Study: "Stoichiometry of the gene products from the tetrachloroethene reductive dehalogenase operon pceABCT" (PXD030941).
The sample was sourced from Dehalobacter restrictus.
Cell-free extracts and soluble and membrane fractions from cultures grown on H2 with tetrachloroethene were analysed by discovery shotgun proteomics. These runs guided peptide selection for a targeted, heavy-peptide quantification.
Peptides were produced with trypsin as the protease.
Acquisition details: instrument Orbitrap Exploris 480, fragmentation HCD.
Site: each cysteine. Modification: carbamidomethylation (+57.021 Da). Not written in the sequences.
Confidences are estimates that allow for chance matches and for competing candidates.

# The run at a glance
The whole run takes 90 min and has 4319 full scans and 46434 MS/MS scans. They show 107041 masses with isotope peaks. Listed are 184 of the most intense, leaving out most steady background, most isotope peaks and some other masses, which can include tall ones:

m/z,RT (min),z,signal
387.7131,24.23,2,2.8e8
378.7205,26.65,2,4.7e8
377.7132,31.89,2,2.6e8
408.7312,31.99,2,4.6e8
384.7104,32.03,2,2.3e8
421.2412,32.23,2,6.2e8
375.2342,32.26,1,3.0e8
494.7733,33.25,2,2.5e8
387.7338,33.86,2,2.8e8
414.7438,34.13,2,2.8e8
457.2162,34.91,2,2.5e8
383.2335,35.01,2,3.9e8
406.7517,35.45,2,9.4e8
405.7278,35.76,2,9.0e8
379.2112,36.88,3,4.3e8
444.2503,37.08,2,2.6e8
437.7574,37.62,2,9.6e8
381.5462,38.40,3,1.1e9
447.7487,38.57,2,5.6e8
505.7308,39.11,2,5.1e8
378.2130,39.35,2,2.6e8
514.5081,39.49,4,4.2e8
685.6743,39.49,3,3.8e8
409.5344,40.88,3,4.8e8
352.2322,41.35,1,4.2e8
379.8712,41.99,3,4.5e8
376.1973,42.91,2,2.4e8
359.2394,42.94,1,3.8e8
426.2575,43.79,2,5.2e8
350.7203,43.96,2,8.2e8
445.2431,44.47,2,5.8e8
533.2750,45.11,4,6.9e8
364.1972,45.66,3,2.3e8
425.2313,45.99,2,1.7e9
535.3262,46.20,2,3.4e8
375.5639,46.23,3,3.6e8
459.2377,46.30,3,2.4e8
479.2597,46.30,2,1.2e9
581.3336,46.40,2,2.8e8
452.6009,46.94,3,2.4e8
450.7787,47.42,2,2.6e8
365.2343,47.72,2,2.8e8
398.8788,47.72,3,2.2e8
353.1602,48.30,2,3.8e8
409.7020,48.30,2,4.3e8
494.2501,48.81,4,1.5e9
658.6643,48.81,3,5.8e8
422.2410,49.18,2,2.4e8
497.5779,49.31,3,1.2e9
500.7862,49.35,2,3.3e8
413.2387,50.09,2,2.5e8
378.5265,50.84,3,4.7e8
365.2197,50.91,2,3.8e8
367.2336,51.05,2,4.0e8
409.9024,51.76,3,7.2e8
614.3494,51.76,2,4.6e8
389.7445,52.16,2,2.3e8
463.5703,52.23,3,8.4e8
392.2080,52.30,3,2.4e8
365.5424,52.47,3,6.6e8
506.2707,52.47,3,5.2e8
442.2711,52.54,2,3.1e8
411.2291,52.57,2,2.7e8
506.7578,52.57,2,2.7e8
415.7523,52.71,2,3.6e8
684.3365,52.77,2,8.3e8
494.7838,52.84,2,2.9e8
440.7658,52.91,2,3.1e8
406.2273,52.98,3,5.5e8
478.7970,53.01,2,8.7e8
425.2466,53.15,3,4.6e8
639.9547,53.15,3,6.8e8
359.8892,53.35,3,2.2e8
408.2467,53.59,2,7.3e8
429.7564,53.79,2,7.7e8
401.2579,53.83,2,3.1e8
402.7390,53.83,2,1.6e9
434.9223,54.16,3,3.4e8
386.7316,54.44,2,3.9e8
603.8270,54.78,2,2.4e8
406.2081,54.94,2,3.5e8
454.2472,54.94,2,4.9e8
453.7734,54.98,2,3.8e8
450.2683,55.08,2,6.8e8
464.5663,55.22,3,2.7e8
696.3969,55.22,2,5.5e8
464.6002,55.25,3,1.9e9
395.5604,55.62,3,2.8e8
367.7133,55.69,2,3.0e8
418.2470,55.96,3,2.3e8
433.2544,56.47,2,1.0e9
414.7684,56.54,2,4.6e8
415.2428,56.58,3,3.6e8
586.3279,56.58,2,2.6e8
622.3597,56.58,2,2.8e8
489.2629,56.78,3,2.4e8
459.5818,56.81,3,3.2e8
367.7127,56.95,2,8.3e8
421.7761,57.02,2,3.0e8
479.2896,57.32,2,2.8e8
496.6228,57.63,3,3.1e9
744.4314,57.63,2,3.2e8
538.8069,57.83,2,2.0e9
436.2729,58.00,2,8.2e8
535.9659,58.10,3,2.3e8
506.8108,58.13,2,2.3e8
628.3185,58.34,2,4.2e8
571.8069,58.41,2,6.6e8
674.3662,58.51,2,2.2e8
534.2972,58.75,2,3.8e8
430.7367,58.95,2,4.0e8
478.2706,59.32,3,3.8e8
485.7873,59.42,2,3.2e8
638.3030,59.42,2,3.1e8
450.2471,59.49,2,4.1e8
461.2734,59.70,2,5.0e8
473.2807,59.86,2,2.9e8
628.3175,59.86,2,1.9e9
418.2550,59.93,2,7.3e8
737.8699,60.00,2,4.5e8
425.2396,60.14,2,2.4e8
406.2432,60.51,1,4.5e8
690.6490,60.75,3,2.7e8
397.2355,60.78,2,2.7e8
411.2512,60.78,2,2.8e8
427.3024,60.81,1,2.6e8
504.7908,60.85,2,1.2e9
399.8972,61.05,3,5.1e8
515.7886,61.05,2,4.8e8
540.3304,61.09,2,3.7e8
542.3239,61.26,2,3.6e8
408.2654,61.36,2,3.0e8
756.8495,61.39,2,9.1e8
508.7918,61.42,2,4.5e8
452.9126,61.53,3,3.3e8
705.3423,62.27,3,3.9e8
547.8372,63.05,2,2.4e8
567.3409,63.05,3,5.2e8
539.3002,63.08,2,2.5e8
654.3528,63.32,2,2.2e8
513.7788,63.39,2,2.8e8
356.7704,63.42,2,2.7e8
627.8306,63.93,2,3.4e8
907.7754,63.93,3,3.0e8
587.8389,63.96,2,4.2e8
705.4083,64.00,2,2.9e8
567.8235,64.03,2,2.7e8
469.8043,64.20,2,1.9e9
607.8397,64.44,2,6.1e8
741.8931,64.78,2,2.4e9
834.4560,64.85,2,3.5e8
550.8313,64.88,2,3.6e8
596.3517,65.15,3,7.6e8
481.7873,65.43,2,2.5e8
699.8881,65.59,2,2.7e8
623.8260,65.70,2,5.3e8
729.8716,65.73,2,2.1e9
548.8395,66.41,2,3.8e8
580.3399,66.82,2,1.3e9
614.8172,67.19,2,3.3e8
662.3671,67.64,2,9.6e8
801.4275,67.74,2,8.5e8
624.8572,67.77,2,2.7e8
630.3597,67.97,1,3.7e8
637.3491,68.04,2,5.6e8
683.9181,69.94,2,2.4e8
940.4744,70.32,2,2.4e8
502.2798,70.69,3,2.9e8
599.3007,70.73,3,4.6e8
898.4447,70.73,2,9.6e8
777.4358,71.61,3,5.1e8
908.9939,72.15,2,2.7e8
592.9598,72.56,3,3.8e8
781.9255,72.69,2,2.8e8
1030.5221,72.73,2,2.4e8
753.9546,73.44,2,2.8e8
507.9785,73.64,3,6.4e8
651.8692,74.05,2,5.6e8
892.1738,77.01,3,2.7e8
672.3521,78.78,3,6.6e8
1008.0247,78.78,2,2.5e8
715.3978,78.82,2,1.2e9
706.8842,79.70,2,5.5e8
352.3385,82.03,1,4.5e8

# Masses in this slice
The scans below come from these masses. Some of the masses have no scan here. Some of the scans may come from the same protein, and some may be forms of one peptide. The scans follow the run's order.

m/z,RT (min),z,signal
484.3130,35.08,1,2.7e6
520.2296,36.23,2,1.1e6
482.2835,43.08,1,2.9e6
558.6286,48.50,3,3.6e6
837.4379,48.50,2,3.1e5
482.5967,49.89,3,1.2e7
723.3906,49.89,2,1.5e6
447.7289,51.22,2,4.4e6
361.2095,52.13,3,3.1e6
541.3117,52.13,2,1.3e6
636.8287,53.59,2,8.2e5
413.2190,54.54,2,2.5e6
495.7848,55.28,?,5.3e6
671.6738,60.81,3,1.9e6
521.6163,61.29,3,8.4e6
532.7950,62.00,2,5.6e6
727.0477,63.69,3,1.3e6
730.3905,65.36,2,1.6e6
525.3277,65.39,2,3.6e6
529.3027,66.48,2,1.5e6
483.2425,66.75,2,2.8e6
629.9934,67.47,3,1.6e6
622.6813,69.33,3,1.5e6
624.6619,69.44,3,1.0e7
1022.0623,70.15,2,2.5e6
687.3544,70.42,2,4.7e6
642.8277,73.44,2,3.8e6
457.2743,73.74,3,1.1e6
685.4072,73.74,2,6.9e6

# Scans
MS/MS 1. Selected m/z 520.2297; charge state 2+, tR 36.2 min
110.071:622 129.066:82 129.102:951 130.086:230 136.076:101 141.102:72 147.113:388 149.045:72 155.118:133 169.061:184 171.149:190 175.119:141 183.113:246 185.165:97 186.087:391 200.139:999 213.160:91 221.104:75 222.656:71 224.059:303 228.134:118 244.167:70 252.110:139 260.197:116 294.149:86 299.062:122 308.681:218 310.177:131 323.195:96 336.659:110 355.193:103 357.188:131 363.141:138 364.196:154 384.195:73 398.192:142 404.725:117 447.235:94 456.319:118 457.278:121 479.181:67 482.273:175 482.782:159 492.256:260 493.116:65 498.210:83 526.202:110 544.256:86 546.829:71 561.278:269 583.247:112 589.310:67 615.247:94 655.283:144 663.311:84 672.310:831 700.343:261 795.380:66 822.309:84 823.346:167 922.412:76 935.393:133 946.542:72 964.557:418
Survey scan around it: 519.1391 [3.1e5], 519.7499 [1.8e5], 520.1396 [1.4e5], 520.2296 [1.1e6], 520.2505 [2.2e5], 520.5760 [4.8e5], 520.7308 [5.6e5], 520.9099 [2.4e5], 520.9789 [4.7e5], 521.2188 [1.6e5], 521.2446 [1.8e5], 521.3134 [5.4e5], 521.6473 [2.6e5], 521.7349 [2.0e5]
Ions assigned: none
Call: no confident match

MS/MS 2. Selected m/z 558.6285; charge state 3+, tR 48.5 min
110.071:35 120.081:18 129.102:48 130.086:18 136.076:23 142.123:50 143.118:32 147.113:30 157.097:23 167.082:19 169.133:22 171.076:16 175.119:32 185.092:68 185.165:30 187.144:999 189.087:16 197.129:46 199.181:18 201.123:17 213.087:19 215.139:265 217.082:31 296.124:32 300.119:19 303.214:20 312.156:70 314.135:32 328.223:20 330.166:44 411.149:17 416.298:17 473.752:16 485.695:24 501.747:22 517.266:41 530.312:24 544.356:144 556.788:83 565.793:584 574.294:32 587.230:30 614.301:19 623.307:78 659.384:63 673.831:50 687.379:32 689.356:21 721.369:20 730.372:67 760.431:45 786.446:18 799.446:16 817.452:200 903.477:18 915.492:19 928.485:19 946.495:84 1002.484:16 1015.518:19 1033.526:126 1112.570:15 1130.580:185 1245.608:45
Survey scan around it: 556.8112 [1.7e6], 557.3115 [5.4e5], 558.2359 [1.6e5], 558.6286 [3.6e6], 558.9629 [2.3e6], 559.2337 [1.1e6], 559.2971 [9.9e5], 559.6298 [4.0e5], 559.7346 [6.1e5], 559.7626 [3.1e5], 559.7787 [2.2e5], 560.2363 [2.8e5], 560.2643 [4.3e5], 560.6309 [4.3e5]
Ions assigned: 147.113: y1 +K | 303.214: y2 +R | 416.298: y3 +I | 544.356: y5 +GA | 659.384: y6 +D | 760.431: y7 +T | 817.452: y8 +G | 946.495: y9 +E | 473.752: y9²⁺ | 1033.526: y10 +S | 517.266: y10²⁺ | 1130.580: y11 +P | 565.793: y11²⁺ | 1245.608: y12 +D | 623.307: y12²⁺ | 673.831: y13²⁺ +T | 730.372: y14²⁺ +L | 215.139: b2 +TI | 328.223: b3 +L | 129.102: y1-H2O | 130.086: y1-NH3 | 799.446: y8-H2O | 928.485: y9-H2O | 1015.518: y10-H2O | 1112.570: y11-H2O | 556.788: y11-H2O²⁺ | 614.301: y12-H2O²⁺ | 721.369: y14-H2O²⁺ | 197.129: b2-H2O | 187.144: a2 | 157.097: PS-CO internal | 167.082: PS-H2O internal | 185.092: PS internal | 189.087: TD-CO internal | 213.087: DP internal | 217.082: TD internal | 296.124: TDP-H2O internal | 300.119: DPS internal | 312.156: LTD-H2O internal | 314.135: TDP internal | 330.166: LTD internal | 587.230: PSEGTD internal
Call: TILTDPSEGTDGAIRK - 0.99
Source protein: O-acetylserine (thiol)-lyase (GQ588_07965, A0A857DJC8)

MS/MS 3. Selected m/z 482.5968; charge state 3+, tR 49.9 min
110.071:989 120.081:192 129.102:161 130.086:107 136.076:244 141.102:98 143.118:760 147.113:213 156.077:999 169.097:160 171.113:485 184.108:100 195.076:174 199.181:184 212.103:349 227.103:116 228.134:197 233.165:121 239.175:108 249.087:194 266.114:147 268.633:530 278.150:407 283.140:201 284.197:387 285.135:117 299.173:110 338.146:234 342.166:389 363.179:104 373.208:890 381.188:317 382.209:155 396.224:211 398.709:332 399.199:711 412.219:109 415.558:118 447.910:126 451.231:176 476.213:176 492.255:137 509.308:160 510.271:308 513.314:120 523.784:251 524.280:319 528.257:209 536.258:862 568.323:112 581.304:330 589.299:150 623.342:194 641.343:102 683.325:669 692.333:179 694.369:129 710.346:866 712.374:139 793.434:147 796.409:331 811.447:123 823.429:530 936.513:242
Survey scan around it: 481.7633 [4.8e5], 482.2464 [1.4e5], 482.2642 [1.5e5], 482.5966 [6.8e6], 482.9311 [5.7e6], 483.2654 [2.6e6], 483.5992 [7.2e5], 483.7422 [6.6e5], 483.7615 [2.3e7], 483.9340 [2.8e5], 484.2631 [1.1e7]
Ions assigned: 147.113: y1 +K | 373.208: y3 +PE | 581.304: y5 +AH | 710.346: y6 +E | 823.429: y7 +I | 412.219: y7²⁺ | 212.103: b2 +NP | 283.140: b3 +A | 382.209: b4 +V | 510.271: b5 +Q | 936.513: b9 | 129.102: y1-H2O | 130.086: y1-NH3 | 692.333: y6-H2O | 523.784: y9-H2O²⁺ | 524.280: y9-NH3²⁺ | 195.076: b2-NH3 | 266.114: b3-NH3 | 492.255: b5-H2O | 184.108: a2 | 299.173: AVQ internal | 338.146: EAH internal | 396.224: PAVQ internal | 451.231: IEAH internal | 509.308: PAVQI internal | 110.071: immonium H
Call: NPAVQIIEAHPEK - 0.99
Source protein: O-acetylserine (thiol)-lyase (GQ588_07965, A0A857DJC8)

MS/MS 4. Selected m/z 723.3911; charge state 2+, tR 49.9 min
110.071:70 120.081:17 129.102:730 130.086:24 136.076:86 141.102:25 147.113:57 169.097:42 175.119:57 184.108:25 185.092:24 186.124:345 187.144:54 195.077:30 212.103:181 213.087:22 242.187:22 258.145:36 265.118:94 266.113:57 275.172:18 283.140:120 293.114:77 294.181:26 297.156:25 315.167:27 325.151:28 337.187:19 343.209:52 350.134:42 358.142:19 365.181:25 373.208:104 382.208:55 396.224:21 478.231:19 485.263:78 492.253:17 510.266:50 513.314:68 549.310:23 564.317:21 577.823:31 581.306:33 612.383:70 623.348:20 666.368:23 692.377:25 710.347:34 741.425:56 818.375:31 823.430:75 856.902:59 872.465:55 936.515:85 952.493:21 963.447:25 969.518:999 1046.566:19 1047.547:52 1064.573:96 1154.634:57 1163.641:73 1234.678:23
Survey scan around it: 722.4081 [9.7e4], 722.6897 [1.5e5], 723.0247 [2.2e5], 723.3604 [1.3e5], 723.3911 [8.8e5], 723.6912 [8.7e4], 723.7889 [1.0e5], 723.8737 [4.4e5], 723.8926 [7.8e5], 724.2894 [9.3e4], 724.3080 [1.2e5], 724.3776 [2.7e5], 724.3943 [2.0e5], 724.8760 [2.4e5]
The same neutral mass as scan 3, in a different charge state and at about the same time. Recurring here: that scan's b4, b5, b9, y1, y3, y5, y6 and y7.
Ions assigned: 147.113: y1 +K | 373.208: y3 +PE | 581.306: y5 +AH | 710.347: y6 +E | 823.430: y7 +I | 1064.573: y9 +QI | 1163.641: y10 +V | 1234.678: y11 +A | 666.368: y12²⁺ +P | 212.103: b2 +NP | 283.140: b3 +A | 382.208: b4 +V | 510.266: b5 +Q | 623.348: b6 +I | 936.515: b9 +IEA | 129.102: y1-H2O | 130.086: y1-NH3 | 258.145: y2-H2O | 1046.566: y9-H2O | 1047.547: y9-NH3 | 195.077: b2-NH3 | 266.113: b3-NH3 | 365.181: b4-NH3 | 492.253: b5-H2O | 184.108: a2 | 396.224: PAVQ internal | 110.071: immonium H
Call: NPAVQIIEAHPEK - 0.99
Source protein: O-acetylserine (thiol)-lyase (GQ588_07965, A0A857DJC8)
Likely also present: YEGKPMEVGPLAR (2+), giving 175.119: y1 | 293.114: b2 | 350.134: b3 | 478.231: b4 | 513.314: y5 | 612.383: y6 | 741.425: y7 | 872.465: y8 | 969.518: y9 | 1154.634: y11

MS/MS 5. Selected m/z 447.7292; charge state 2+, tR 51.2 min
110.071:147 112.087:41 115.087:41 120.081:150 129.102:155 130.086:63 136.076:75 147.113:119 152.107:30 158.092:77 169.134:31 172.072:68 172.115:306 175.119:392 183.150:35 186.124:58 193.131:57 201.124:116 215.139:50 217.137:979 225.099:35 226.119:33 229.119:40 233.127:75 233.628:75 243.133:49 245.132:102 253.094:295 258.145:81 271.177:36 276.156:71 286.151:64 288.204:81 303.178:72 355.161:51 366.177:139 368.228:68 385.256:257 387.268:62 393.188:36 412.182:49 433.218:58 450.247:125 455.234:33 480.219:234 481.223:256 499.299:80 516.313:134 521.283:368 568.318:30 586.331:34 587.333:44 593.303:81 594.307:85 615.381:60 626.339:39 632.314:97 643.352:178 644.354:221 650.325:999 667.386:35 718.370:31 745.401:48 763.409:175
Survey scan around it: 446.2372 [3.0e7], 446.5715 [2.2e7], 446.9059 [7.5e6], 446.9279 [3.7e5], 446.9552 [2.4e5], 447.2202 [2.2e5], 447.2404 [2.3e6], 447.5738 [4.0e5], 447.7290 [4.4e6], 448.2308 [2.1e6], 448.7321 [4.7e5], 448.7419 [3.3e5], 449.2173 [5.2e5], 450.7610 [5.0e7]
Ions assigned: 175.119: y1 +R | 303.178: y3 +GA | 450.247: y4 +F | 521.283: y5 +A | 650.325: y6 +E | 763.409: y7 +I | 245.132: b2 +MI | 158.092: y1-NH3 | 286.151: y3-NH3 | 433.218: y4-NH3 | 632.314: y6-H2O | 745.401: y7-H2O | 217.137: a2 | 215.139: IE-CO internal | 243.133: IE internal | 112.087: immonium R-NH3 | 120.081: immonium F
Call: MIEAFGAR - 0.99
Source protein: O-acetylserine (thiol)-lyase (GQ588_07965, A0A857DJC8)
Likely also present: DHINLTGSNPLR (3+), giving 253.094: b2 | 288.204: y2 | 366.177: b3 | 385.256: y3 | 480.219: b4 | 499.299: y4 | 586.331: y5 | 593.303: b5 | 643.352: y6

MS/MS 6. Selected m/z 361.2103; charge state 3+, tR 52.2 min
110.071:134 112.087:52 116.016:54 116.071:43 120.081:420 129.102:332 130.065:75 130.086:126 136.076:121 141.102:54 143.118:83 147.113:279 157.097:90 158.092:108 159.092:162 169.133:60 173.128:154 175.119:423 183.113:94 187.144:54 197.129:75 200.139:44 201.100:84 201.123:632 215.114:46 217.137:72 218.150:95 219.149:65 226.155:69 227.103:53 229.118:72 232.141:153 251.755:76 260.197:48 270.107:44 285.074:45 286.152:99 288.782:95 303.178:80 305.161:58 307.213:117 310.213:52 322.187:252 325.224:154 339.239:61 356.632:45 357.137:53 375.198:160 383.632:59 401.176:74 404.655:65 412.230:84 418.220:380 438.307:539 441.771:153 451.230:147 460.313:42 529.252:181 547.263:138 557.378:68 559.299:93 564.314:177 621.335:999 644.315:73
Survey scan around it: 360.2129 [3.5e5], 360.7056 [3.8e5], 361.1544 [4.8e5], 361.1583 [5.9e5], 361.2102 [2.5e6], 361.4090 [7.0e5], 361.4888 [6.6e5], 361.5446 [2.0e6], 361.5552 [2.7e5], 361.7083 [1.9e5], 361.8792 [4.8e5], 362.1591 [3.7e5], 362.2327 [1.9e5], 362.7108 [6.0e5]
Ions assigned: 175.119: y1 +R | 232.141: y2 +G | 418.220: y3 +W | 547.263: y4 +E | 644.315: y5 +P | 226.155: b2 +KP | 325.224: b3 +V | 438.307: b4 +L | 158.092: y1-NH3 | 215.114: y2-NH3 | 201.100: y3-NH3²⁺ | 529.252: y4-H2O | 307.213: b3-H2O | 310.213: PVL internal | 112.087: immonium R-NH3 | 159.092: immonium W
Call: KPVLPEWGR - 0.99
Source protein: Phenylalanine--tRNA ligase beta subunit (pheT, A0A857DFT3)

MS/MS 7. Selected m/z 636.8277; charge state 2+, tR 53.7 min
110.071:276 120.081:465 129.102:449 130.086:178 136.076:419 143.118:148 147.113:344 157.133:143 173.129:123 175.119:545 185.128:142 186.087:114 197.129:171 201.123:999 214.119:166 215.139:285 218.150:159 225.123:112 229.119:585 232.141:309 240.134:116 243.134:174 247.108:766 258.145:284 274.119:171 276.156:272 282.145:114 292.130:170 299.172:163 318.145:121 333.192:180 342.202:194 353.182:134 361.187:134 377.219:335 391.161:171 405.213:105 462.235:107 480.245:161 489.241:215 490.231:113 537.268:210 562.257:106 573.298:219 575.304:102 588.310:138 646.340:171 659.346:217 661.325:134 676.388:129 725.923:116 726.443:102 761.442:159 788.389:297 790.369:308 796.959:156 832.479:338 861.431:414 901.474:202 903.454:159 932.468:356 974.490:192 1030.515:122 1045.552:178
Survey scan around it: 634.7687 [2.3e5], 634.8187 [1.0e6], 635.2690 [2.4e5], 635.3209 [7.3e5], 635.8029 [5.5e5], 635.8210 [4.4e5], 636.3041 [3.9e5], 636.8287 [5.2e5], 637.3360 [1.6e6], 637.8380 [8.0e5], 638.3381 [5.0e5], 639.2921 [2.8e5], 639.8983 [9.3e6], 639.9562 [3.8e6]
Ions assigned: 175.119: y1 +R | 489.241: y4 +GQE | 588.310: y5 +V | 659.346: y6 +A | 788.389: y7 +E | 901.474: y8 +I | 1030.515: y9 +E | 243.134: b2 +EL | 225.123: b2-H2O | 215.139: a2
Call: ELEIEAVGQER - 0.95
Source protein: Phenylalanine--tRNA ligase beta subunit (pheT, A0A857DFT3)

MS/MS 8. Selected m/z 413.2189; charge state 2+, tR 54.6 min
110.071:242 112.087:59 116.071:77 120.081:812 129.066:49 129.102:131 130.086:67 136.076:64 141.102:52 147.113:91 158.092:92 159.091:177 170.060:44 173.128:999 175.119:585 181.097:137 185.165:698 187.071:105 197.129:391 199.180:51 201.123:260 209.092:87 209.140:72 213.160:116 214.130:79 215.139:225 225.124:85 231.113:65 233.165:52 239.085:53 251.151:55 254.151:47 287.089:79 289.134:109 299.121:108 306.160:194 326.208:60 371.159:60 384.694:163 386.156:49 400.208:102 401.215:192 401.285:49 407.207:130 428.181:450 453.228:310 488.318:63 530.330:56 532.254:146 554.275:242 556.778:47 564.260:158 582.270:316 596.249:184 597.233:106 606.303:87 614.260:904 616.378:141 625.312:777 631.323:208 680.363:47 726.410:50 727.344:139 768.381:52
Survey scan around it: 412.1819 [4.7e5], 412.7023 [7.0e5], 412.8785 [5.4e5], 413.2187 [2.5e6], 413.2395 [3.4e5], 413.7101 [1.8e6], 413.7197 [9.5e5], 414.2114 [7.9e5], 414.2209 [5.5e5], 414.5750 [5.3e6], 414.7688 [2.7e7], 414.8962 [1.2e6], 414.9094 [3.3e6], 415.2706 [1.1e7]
Ions assigned: 175.119: y1 +R | 306.160: y2 +M | 407.207: y3 +T | 554.275: y4 +F | 625.312: y5 +A | 201.123: b2 +SL | 158.092: y1-NH3 | 289.134: y2-NH3 | 254.151: b3-H2O | 401.215: b4-H2O | 173.128: a2 | 112.087: immonium R-NH3 | 120.081: immonium F
Call: SLAFTMR - 0.99
Source protein: Phenylalanine--tRNA ligase beta subunit (pheT, A0A857DFT3)

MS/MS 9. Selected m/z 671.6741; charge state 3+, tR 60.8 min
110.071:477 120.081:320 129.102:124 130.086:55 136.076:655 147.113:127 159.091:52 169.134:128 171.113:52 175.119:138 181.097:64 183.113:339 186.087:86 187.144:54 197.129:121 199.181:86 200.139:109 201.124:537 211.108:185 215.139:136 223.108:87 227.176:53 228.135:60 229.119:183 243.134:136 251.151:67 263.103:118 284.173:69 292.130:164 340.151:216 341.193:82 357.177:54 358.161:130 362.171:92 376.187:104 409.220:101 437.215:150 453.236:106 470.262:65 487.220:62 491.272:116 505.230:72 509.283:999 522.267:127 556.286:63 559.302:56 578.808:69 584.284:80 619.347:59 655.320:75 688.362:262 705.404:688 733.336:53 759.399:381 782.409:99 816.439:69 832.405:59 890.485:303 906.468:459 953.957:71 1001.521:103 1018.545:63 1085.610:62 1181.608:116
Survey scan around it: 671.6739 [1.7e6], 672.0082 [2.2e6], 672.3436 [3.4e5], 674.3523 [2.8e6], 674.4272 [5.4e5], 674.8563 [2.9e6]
Ions assigned: 147.113: y1 +K | 284.173: y2 +H | 341.193: y3 +G | 509.283: y5 +PA | 705.404: y7 +PV | 890.485: y9 +GQ | 1018.545: y10 +Q | 1181.608: y11 +Y | 229.119: b2 +EV | 358.161: b3 +E | 733.336: b6 +LFD | 832.405: b7 +V | 129.102: y1-H2O | 130.086: y1-NH3 | 816.439: y8-NH3 | 1001.521: y10-NH3 | 211.108: b2-H2O | 340.151: b3-H2O | 453.236: b4-H2O | 201.124: a2 | 169.134: PV-CO internal | 186.087: QG internal | 197.129: PV internal | 215.139: EL-CO internal | 243.134: EL internal | 263.103: FD internal | 292.130: YQ internal | 362.171: FDV internal | 376.187: LFD internal | 505.230: ELFD internal | 559.302: PVPAGH internal | 110.071: immonium H | 120.081: immonium F | 136.076: immonium Y
Call: EVELFDVYQGQPVPAGHK - 0.99
Source protein: Phenylalanine--tRNA ligase beta subunit (pheT, A0A857DFT3)

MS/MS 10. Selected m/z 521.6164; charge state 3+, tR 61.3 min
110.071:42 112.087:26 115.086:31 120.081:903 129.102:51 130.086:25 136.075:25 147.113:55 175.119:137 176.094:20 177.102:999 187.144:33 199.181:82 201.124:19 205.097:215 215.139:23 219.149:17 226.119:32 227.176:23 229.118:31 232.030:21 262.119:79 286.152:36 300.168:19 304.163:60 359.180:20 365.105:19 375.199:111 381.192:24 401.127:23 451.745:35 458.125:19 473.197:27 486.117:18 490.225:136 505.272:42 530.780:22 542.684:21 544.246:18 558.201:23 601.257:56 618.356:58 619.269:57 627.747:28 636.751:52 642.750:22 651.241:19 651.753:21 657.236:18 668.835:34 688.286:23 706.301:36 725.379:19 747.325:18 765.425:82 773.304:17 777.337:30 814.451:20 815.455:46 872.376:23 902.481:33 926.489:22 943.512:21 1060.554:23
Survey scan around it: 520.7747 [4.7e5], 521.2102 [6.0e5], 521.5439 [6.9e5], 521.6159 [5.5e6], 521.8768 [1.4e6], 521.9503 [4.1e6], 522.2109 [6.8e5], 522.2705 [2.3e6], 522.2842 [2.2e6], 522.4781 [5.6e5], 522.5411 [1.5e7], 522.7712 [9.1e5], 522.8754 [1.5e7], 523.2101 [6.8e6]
Ions assigned: 175.119: y1 +R | 505.272: y5 | 618.356: y6 +L | 765.425: y7 +F | 902.481: y8 +H | 451.745: y8²⁺ | 1060.554: y10 +SA | 530.780: y10²⁺ | 668.835: y12²⁺ +FE | 725.379: y13²⁺ +L | 227.176: b2 +IL | 199.181: a2 | 110.071: immonium H | 112.087: immonium R-NH3 | 120.081: immonium F
Call: ILFESAHFLGSSVR - 0.99
Source protein: Phenylalanine--tRNA ligase beta subunit (pheT, A0A857DFT3)

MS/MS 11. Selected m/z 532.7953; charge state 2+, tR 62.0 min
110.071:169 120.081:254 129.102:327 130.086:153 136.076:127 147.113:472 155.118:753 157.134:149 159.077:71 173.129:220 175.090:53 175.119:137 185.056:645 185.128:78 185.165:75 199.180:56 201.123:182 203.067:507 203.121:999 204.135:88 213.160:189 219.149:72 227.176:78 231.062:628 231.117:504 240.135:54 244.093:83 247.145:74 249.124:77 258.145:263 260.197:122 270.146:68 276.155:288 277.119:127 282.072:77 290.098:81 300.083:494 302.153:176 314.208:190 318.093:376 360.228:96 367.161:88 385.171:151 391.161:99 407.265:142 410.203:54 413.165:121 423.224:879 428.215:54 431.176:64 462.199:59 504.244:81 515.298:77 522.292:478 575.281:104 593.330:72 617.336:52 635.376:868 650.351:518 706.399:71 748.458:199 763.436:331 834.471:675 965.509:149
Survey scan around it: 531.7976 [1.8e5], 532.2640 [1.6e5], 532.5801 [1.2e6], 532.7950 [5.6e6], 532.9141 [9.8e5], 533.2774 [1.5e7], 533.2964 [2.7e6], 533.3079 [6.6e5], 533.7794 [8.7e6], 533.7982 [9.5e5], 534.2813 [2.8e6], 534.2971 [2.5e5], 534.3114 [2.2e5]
Ions assigned: 147.113: y1 +K | 260.197: y2 +L | 407.265: y3 +F | 593.330: y5 +GE | 650.351: y6 +G | 763.436: y7 +L | 834.471: y8 +A | 965.509: y9 +M | 231.117: b2 +VM | 302.153: b3 +A | 129.102: y1-H2O | 130.086: y1-NH3 | 203.121: a2 | 244.093: GGE internal | 391.161: GGEF internal | 120.081: immonium F
Call: VMALGGEFLK - 0.99
Source protein: Phenylalanine--tRNA ligase beta subunit (pheT, A0A857DFT3)

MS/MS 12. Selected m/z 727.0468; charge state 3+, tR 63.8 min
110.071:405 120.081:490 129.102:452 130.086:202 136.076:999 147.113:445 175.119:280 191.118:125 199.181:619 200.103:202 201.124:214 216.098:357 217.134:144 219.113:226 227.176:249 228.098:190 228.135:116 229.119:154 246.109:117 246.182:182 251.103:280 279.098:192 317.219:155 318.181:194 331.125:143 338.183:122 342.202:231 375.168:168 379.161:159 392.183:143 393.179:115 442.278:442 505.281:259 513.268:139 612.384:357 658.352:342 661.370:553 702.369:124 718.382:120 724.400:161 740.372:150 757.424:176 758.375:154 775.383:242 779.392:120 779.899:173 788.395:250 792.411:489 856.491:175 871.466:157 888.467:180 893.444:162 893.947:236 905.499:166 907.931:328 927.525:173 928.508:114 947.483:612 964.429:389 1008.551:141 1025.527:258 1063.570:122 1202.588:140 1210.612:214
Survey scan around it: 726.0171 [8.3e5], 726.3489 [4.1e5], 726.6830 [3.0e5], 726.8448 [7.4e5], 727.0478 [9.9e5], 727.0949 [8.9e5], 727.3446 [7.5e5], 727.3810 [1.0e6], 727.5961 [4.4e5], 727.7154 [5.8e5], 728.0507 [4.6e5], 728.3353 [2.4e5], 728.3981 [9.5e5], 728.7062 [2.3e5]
Ions assigned: 147.113: y1 +K | 317.219: y3 +GL | 505.281: y5 +GM | 661.370: y7 +GV | 792.411: y8 +M | 905.499: y9 +L | 1063.570: y11 +GT | 201.124: b2 +VT | 338.183: b3 +H | 871.466: b8 | 788.395: b16²⁺ | 129.102: y1-H2O | 130.086: y1-NH3 | 775.383: y8-NH3 | 888.467: y9-NH3 | 702.369: y15-H2O²⁺ | 740.372: b7-H2O | 779.392: b16-H2O²⁺ | 228.098: GTS-H2O internal | 246.109: GTS internal | 110.071: immonium H | 136.076: immonium Y | 779.899: b16-H2O²⁺ M+1
Call: VTHYVSALGTSGTLMGVGMGLK - 0.99
Source protein: O-acetylserine (thiol)-lyase (GQ588_07965, A0A857DJC8)

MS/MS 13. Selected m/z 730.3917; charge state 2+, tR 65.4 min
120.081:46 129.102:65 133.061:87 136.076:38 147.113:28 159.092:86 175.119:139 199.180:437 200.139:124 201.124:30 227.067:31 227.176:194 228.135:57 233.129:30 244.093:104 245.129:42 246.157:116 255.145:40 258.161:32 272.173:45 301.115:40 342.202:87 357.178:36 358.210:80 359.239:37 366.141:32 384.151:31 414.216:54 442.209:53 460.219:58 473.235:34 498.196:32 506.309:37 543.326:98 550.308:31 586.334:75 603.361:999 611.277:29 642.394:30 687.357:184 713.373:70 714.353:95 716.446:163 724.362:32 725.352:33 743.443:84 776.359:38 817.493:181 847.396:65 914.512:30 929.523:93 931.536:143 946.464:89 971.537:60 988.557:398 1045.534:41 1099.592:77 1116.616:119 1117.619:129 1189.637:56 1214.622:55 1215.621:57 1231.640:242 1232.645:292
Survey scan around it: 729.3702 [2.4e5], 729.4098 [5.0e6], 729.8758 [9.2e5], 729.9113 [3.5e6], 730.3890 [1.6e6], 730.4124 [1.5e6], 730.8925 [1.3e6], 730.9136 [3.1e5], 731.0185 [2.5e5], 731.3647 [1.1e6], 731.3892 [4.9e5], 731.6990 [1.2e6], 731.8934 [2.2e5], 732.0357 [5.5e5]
Ions assigned: 175.119: y1 +R | 543.326: y5 | 642.394: y6 +V | 743.443: y7 +T | 929.523: y8 +W | 1189.637: y10 +PY | 129.102: a2 | 136.076: immonium Y | 159.092: immonium W
Call: GVNPYWTVPTLGR - 0.65
Source protein: Phenylalanine--tRNA ligase beta subunit (pheT, A0A857DFT3), if the peptide is right
Likely also present: LLDQGNTIPFIAR (2+), giving 227.176: b2 | 246.157: y2 | 342.202: b3 | 359.239: y3 | 506.309: y4 | 603.361: y5 | 716.446: y6 | 817.493: y7 | 931.536: y8 | 988.557: y9 | 1116.616: y10 | 1231.640: y11

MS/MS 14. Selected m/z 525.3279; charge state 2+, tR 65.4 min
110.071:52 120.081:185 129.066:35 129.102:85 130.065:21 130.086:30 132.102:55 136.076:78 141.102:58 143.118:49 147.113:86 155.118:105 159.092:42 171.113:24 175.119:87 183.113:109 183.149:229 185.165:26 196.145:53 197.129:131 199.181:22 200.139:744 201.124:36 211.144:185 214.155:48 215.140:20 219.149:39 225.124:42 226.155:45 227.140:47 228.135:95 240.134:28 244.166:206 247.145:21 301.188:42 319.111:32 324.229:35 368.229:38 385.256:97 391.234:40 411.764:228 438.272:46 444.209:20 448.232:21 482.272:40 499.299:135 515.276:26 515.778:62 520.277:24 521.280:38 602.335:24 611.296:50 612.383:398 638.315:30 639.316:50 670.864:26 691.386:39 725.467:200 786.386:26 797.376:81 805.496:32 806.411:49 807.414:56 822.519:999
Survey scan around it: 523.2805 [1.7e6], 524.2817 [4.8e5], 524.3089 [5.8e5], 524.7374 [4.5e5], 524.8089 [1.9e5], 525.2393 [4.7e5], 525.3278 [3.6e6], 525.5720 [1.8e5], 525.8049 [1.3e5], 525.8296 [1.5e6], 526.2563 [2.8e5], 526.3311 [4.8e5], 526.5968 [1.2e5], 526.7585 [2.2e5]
Ions assigned: 175.119: y1 +R | 385.256: y3 +PL | 499.299: y4 +N | 612.383: y5 +L | 725.467: y6 +L | 822.519: y7 +P | 411.764: y7²⁺ | 228.135: b2 +NI | 438.272: b4 +PL | 368.229: y3-NH3 | 482.272: y4-NH3 | 805.496: y7-NH3 | 200.139: a2 | 183.149: IP-CO internal | 211.144: IP internal | 324.229: IPL internal
Call: NIPLLNPLR - 0.95
Source protein: Phenylalanine--tRNA ligase beta subunit (pheT, A0A857DFT3)

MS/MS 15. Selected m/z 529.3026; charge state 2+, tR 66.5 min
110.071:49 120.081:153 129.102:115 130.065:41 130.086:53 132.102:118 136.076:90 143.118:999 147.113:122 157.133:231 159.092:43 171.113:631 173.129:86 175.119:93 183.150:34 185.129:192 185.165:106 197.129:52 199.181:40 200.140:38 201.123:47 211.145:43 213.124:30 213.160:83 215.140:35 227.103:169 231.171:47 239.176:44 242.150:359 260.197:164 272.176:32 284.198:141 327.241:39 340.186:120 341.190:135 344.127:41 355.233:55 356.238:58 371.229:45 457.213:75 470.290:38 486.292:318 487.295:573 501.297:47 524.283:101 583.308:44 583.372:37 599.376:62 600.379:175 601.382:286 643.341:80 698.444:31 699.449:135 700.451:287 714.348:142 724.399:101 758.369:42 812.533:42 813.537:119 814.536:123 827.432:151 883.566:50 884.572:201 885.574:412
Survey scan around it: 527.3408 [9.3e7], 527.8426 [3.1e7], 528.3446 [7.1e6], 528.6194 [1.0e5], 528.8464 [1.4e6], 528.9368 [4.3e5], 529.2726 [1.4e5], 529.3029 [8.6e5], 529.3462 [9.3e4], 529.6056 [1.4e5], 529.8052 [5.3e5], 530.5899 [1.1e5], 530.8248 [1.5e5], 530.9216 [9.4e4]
Ions assigned: 132.102: y1 +I | 231.171: y2 +V | 371.229: b3 +KLE | 583.308: b5 +PD | 714.348: b6 +M | 827.432: b7 +L | 213.160: y2-H2O
Call: KLEPDMLVI - 0.80
Source protein: Phenylalanine--tRNA ligase beta subunit (pheT, A0A857DFT3), if the peptide is right

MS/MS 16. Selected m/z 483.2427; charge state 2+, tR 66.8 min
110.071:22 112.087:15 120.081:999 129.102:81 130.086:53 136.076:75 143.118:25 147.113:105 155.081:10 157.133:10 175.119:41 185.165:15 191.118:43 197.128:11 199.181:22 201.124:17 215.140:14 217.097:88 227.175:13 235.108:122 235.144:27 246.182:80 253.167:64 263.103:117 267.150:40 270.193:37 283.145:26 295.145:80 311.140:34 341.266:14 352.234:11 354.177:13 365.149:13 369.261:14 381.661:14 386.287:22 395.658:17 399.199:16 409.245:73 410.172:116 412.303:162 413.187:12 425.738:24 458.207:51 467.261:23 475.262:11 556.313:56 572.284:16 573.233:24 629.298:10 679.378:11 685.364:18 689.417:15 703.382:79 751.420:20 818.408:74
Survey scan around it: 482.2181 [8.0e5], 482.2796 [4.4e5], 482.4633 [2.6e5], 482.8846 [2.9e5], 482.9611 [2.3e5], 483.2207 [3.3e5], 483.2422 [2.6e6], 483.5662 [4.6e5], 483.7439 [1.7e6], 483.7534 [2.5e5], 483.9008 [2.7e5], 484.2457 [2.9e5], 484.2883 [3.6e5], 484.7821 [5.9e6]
Ions assigned: 147.113: y1 +K | 246.182: y2 +V | 409.245: y3 +Y | 556.313: y4 +F | 703.382: y5 +F | 818.408: y6 +D | 263.103: b2 +FD | 410.172: b3 +F | 129.102: y1-H2O | 130.086: y1-NH3 | 235.108: a2 | 267.150: FF-CO internal | 283.145: FY-CO internal | 295.145: FF internal | 311.140: FY internal | 458.207: FFY internal | 573.233: DFFY internal | 120.081: immonium F | 136.076: immonium Y
Call: FDFFYVK - 0.99
Source protein: Phenylalanine--tRNA ligase beta subunit (pheT, A0A857DFT3)

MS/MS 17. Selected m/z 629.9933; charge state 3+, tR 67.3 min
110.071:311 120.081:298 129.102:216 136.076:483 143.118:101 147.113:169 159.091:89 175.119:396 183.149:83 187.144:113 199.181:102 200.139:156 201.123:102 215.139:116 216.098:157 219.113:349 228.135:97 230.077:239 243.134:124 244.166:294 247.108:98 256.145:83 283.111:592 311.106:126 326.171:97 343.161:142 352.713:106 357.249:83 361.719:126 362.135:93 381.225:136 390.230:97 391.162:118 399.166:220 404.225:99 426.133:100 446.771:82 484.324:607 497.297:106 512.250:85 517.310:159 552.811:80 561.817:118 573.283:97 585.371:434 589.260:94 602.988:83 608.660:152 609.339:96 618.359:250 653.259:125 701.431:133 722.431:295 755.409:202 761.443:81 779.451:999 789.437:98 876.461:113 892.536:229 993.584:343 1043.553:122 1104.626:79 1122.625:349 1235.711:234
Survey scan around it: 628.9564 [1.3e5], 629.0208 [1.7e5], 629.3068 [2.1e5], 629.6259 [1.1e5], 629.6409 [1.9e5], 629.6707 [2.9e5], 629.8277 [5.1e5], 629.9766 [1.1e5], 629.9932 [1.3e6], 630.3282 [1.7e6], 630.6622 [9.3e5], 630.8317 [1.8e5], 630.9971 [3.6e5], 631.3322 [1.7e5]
Ions assigned: 175.119: y1 +R | 484.324: y4 +PLV | 585.371: y5 +T | 722.431: y6 +H | 361.719: y6²⁺ | 779.451: y7 +G | 390.230: y7²⁺ | 892.536: y8 +I | 446.771: y8²⁺ | 993.584: y9 +T | 497.297: y9²⁺ | 1122.625: y10 +E | 561.817: y10²⁺ | 1235.711: y11 +L | 618.359: y11²⁺ | 789.437: y14²⁺ +DNI | 311.106: b2 +M(+15.99)Y | 426.133: b3 +D | 653.259: b5 +NI | 352.713: y6-H2O²⁺ | 761.443: y7-H2O | 381.225: y7-H2O²⁺ | 1104.626: y10-H2O | 552.811: y10-H2O²⁺ | 247.108: b2-CH4SO | 362.135: b3-CH4SO | 589.260: b5-CH4SO | 283.111: a2 | 608.660: prec-CH4SO³⁺ | 187.144: TI-CO internal | 200.139: NI-CO internal | 215.139: TI internal | 228.135: NI internal | 230.077: DN internal | 243.134: LE internal | 343.161: DNI internal | 110.071: immonium H | 136.076: immonium Y
Call: M(+15.99)YDNILETIGHTPLVR - 0.99
Source protein: O-acetylserine (thiol)-lyase (GQ588_07965, A0A857DJC8)

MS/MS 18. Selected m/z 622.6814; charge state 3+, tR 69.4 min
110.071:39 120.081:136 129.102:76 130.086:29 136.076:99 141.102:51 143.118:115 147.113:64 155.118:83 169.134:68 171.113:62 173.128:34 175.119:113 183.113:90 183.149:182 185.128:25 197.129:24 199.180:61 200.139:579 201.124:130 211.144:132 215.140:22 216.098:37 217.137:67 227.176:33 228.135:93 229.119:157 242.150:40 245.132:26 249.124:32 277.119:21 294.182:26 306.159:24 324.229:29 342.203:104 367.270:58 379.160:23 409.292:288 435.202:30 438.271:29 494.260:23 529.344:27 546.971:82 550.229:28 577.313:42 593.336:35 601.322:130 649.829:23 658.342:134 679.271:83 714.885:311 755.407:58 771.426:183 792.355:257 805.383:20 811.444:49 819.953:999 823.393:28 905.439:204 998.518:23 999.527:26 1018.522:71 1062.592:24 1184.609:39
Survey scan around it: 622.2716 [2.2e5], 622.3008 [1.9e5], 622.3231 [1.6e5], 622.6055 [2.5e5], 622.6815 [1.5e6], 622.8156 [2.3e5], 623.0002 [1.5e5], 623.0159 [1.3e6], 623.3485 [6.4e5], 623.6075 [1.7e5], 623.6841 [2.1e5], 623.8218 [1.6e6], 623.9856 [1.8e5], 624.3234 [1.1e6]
Relative to scan 14, this peptide measures about 816.38 Da heavier. The peaks in common include that scan's b2, b4 and y1. Shifted by that mass, divided by the ion's charge: that scan's y7²⁺ to 819.953 (y14²⁺ here).
Ions assigned: 175.119: y1 +R | 306.159: y2 +M | 577.313: y5 +LGT | 601.322: y10²⁺ | 658.342: y11²⁺ +N | 714.885: y12²⁺ +L | 771.426: y13²⁺ +L | 819.953: y14²⁺ +P | 546.971: y14³⁺ | 228.135: b2 +NI | 438.271: b4 +PL | 1184.609: y10-NH3 | 649.829: y11-NH3²⁺ | 811.444: y14-NH3²⁺ | 200.139: a2 | 143.118: LG-CO internal | 171.113: LG internal | 183.149: IP-CO internal | 199.180: LL-CO internal | 211.144: IP internal | 227.176: LL internal | 324.229: IPL internal
Call: NIPLLNPLREELGTMR - 0.99
Source protein: Phenylalanine--tRNA ligase beta subunit (pheT, A0A857DFT3)

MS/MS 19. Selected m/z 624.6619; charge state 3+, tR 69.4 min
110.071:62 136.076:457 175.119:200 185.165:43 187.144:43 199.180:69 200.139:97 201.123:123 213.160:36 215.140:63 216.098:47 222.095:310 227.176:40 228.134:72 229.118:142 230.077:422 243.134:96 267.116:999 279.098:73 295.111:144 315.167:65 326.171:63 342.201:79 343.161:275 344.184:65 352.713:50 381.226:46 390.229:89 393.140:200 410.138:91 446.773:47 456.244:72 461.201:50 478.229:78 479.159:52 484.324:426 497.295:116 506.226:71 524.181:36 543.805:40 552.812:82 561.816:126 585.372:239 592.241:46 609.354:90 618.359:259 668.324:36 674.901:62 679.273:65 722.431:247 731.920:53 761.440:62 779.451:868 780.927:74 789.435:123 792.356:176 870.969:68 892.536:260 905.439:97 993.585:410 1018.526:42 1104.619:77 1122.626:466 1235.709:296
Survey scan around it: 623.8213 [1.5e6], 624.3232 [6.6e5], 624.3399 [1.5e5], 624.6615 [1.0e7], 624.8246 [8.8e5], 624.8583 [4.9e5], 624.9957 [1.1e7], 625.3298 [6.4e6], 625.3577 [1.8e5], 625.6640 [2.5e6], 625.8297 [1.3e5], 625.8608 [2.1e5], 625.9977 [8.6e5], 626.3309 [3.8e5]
Relative to scan 17, the neutral mass is about 15.99 Da lighter. The peaks in common include scan 17's y8²⁺, y9, y9²⁺, y10, y10²⁺, y11, y11²⁺ and y14²⁺. Shifted by that mass: scan 17's b2 to 295.111, b3 to 410.138.
Ions assigned: 175.119: y1 +R | 484.324: y4 +PLV | 585.372: y5 +T | 722.431: y6 +H | 779.451: y7 +G | 390.229: y7²⁺ | 892.536: y8 +I | 446.773: y8²⁺ | 993.585: y9 +T | 497.295: y9²⁺ | 1122.626: y10 +E | 561.816: y10²⁺ | 1235.709: y11 +L | 618.359: y11²⁺ | 674.901: y12²⁺ +I | 731.920: y13²⁺ +N | 789.435: y14²⁺ +D | 870.969: y15²⁺ +Y | 295.111: b2 +MY | 410.138: b3 +D | 524.181: b4 +N | 352.713: y6-H2O²⁺ | 761.440: y7-H2O | 381.226: y7-H2O²⁺ | 1104.619: y10-H2O | 552.812: y10-H2O²⁺ | 609.354: y11-H2O²⁺ | 780.927: y14-NH3²⁺ | 267.116: a2 | 185.165: LV-CO internal | 187.144: TI-CO internal | 199.180: IL-CO internal | 200.139: NI-CO internal | 213.160: LV internal | 215.140: TI internal | 227.176: IL internal | 228.134: NI internal | 230.077: DN internal | 243.134: LE internal | 279.098: YD internal | 326.171: LET-H2O internal | 343.161: DNI internal | 344.184: LET internal | 393.140: YDN internal | 456.244: DNIL internal | 506.226: YDNI internal | 110.071: immonium H | 136.076: immonium Y
Call: MYDNILETIGHTPLVR - 0.99
Source protein: O-acetylserine (thiol)-lyase (GQ588_07965, A0A857DJC8)
Likely also present: DLLILEDEMR (2+), giving 229.118: b2 | 342.201: b3 | 679.273: y5 | 792.356: y6 | 905.439: y7 | 1018.526: y8

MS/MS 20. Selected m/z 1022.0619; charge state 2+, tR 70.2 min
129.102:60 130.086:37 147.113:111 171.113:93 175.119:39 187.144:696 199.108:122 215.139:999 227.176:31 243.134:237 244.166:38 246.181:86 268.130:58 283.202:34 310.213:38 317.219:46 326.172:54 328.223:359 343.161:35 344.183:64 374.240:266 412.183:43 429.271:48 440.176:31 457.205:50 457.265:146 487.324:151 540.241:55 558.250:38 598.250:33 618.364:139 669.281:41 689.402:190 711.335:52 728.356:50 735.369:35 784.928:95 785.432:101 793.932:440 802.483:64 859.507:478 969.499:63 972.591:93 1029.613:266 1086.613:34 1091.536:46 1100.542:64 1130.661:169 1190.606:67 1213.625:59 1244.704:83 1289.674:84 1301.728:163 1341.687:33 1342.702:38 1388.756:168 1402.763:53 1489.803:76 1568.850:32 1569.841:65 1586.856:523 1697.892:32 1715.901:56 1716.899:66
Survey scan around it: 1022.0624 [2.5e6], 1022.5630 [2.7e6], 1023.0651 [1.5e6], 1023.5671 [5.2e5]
Ions assigned: 147.113: y1 +K | 246.181: y2 +V | 317.219: y3 +A | 374.240: y4 +G | 487.324: y5 +I | 618.364: y6 +M | 689.402: y7 +A | 802.483: y8 +L | 859.507: y9 +G | 972.591: y10 +I | 1029.613: y11 +G | 1130.661: y12 +T | 1244.704: y13 +N | 1301.728: y14 +G | 1388.756: y15 +S | 1489.803: y16 +T | 1586.856: y17 +P | 793.932: y17²⁺ | 1715.901: y18 +E | 215.139: b2 +TI | 328.223: b3 +I | 457.265: b4 +E | 129.102: y1-H2O | 130.086: y1-NH3 | 1568.850: y17-H2O | 1569.841: y17-NH3 | 784.928: y17-H2O²⁺ | 1697.892: y18-H2O | 310.213: b3-H2O | 187.144: a2 | 429.271: a4 | 171.113: GI internal | 199.108: PT internal | 227.176: II internal | 243.134: IE internal | 343.161: PTSG internal | 457.205: PTSGN internal | 558.250: PTSGNT internal | 785.432: y17-H2O²⁺ M+1 | 1716.899: y18 M+1
Call: TIIEPTSGNTGIGLAMIGAVK - 0.99
Source protein: O-acetylserine (thiol)-lyase (GQ588_07965, A0A857DJC8)

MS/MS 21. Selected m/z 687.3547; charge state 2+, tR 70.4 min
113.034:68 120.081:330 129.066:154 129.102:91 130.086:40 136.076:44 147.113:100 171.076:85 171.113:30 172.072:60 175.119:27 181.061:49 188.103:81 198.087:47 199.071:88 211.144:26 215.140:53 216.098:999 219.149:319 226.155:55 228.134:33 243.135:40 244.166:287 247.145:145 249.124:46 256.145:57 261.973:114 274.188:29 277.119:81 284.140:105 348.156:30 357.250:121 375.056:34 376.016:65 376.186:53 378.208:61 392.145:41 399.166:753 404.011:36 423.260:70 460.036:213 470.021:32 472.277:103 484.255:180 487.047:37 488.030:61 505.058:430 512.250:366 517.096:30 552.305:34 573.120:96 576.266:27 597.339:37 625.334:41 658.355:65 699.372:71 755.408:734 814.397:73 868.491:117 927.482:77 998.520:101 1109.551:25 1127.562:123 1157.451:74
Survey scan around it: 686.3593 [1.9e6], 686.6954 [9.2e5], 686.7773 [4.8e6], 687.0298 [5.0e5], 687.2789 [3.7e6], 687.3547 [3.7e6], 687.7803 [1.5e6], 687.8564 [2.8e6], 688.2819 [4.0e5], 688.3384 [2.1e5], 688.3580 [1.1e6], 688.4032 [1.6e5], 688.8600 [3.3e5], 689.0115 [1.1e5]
Ions assigned: 147.113: y1 +K | 423.260: y3 +YL | 552.305: y4 +E | 699.372: y5 +F | 814.397: y6 +D | 927.482: y7 +L | 998.520: y8 +A | 1127.562: y9 +E | 247.145: b2 +VF | 376.186: b3 +E | 129.102: y1-H2O | 130.086: y1-NH3 | 1109.551: y9-H2O | 219.149: a2 | 120.081: immonium F | 136.076: immonium Y
Call: VFEALDFEYLK - 0.99
Source protein: Phenylalanine--tRNA ligase beta subunit (pheT, A0A857DFT3)

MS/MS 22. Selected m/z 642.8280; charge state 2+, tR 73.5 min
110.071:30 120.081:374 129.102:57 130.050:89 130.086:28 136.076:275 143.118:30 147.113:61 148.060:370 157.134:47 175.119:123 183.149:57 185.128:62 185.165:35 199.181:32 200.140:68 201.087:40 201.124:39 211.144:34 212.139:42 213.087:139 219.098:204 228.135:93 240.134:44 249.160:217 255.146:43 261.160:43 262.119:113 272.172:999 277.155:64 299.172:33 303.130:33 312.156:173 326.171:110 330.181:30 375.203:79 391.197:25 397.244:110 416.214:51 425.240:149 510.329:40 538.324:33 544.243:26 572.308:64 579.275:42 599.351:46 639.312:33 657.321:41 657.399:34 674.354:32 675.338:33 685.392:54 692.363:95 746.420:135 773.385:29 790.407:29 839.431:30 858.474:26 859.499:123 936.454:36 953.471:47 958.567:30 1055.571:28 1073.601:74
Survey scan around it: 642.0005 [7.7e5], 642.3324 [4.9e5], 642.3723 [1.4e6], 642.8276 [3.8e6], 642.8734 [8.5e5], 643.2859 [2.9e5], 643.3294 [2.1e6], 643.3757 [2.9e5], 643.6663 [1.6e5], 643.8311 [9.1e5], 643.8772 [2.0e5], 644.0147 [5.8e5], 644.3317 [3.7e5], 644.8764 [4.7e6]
Ions assigned: 148.060: y1 +E | 219.098: y2 +A | 277.155: b2 +YL | 579.275: b5 +STN | 692.363: b6 +L | 839.431: b7 +F | 953.471: b8 +N | 130.050: y1-H2O | 201.087: y2-H2O | 674.354: b6-H2O | 675.338: b6-NH3 | 936.454: b8-NH3 | 249.160: a2 | 299.172: NLA internal | 303.130: STN internal | 375.203: NLF internal | 416.214: LSTN internal | 120.081: immonium F | 136.076: immonium Y
Call: YLSTNLFNLAE - 0.99
Source protein: O-acetylserine (thiol)-lyase (GQ588_07965, A0A857DJC8)

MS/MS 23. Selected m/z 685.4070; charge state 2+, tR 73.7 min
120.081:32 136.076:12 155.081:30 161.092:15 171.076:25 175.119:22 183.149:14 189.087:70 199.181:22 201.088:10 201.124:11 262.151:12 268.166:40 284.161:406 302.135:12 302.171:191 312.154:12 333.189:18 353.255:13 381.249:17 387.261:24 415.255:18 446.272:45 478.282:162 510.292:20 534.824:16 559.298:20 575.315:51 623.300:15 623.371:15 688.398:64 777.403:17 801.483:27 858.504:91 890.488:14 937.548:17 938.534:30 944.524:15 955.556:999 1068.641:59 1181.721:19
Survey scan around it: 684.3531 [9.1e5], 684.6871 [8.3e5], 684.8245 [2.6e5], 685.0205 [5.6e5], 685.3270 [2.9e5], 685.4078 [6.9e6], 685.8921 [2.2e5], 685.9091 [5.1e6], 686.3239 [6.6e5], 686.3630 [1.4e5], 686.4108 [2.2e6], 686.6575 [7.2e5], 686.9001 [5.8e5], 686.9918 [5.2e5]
Ions assigned: 175.119: y1 +R | 262.151: y2 +S | 333.189: y3 +A | 446.272: y4 +I | 575.315: y5 +E | 688.398: y6 +L | 801.483: y7 +L | 858.504: y8 +G | 955.556: y9 +P | 478.282: y9²⁺ | 1068.641: y10 +L | 534.824: y10²⁺ | 1181.721: y11 +L | 189.087: b2 +TS | 302.171: b3 +L | 415.255: b4 +L | 937.548: y9-H2O | 938.534: y9-NH3 | 171.076: b2-H2O | 284.161: b3-H2O | 161.092: a2 | 387.261: a4 | 155.081: PG internal | 201.124: SL internal | 268.166: LPG internal | 381.249: LLPG internal | 510.292: PGLLE internal
Call: TSLLPGLLEIASR - 0.99
Source protein: Phenylalanine--tRNA ligase beta subunit (pheT, A0A857DFT3)

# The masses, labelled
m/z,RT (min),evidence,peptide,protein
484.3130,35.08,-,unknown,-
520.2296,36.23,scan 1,unknown,-
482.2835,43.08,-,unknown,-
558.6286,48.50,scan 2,TILTDPSEGTDGAIRK,O-acetylserine (thiol)-lyase (A0A857DJC8)
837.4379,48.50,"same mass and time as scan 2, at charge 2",TILTDPSEGTDGAIRK,O-acetylserine (thiol)-lyase (A0A857DJC8)
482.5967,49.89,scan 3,NPAVQIIEAHPEK,O-acetylserine (thiol)-lyase (A0A857DJC8)
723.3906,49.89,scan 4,NPAVQIIEAHPEK,O-acetylserine (thiol)-lyase (A0A857DJC8)
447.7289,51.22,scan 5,MIEAFGAR,O-acetylserine (thiol)-lyase (A0A857DJC8)
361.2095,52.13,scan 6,KPVLPEWGR,pheT
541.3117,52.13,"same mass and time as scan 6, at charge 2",KPVLPEWGR,pheT
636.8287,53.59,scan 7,ELEIEAVGQER,pheT
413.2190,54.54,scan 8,SLAFTMR,pheT
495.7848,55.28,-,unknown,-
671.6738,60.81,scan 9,EVELFDVYQGQPVPAGHK,pheT
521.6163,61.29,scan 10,ILFESAHFLGSSVR,pheT
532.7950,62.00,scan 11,VMALGGEFLK,pheT
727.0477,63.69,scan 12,VTHYVSALGTSGTLMGVGMGLK,O-acetylserine (thiol)-lyase (A0A857DJC8)
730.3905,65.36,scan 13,GVNPYWTVPTLGR (uncertain),"pheT, if the peptide is right"
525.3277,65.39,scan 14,NIPLLNPLR,pheT
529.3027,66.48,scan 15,KLEPDMLVI (uncertain),"pheT, if the peptide is right"
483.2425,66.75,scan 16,FDFFYVK,pheT
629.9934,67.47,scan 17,M(+15.99)YDNILETIGHTPLVR,O-acetylserine (thiol)-lyase (A0A857DJC8)
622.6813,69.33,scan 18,NIPLLNPLREELGTMR,pheT
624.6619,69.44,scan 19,MYDNILETIGHTPLVR,O-acetylserine (thiol)-lyase (A0A857DJC8)
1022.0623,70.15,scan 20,TIIEPTSGNTGIGLAMIGAVK,O-acetylserine (thiol)-lyase (A0A857DJC8)
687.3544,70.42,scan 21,VFEALDFEYLK,pheT
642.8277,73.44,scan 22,YLSTNLFNLAE,O-acetylserine (thiol)-lyase (A0A857DJC8)
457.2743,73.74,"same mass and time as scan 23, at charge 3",TSLLPGLLEIASR,pheT
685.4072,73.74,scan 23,TSLLPGLLEIASR,pheT

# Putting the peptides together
- Scans 2, 3, 4, 5, 12, 17, 19, 20 and 22: 7 peptides of O-acetylserine (thiol)-lyase (GQ588_07965, A0A857DJC8). These scans cover residues 1-16, 64-84, 103-126, 169-190, 193-205 and 289-299 of its 299 residues.
- Scans 6, 7, 8, 9, 10, 11, 14, 16, 18, 21 and 23: 11 peptides of Phenylalanine--tRNA ligase beta subunit (pheT, A0A857DFT3). These scans cover residues 123-133, 190-198, 337-350, 433-443, 535-563, 617-623 and 735-769 of its 803 residues. Scans 13 and 15 may belong here too.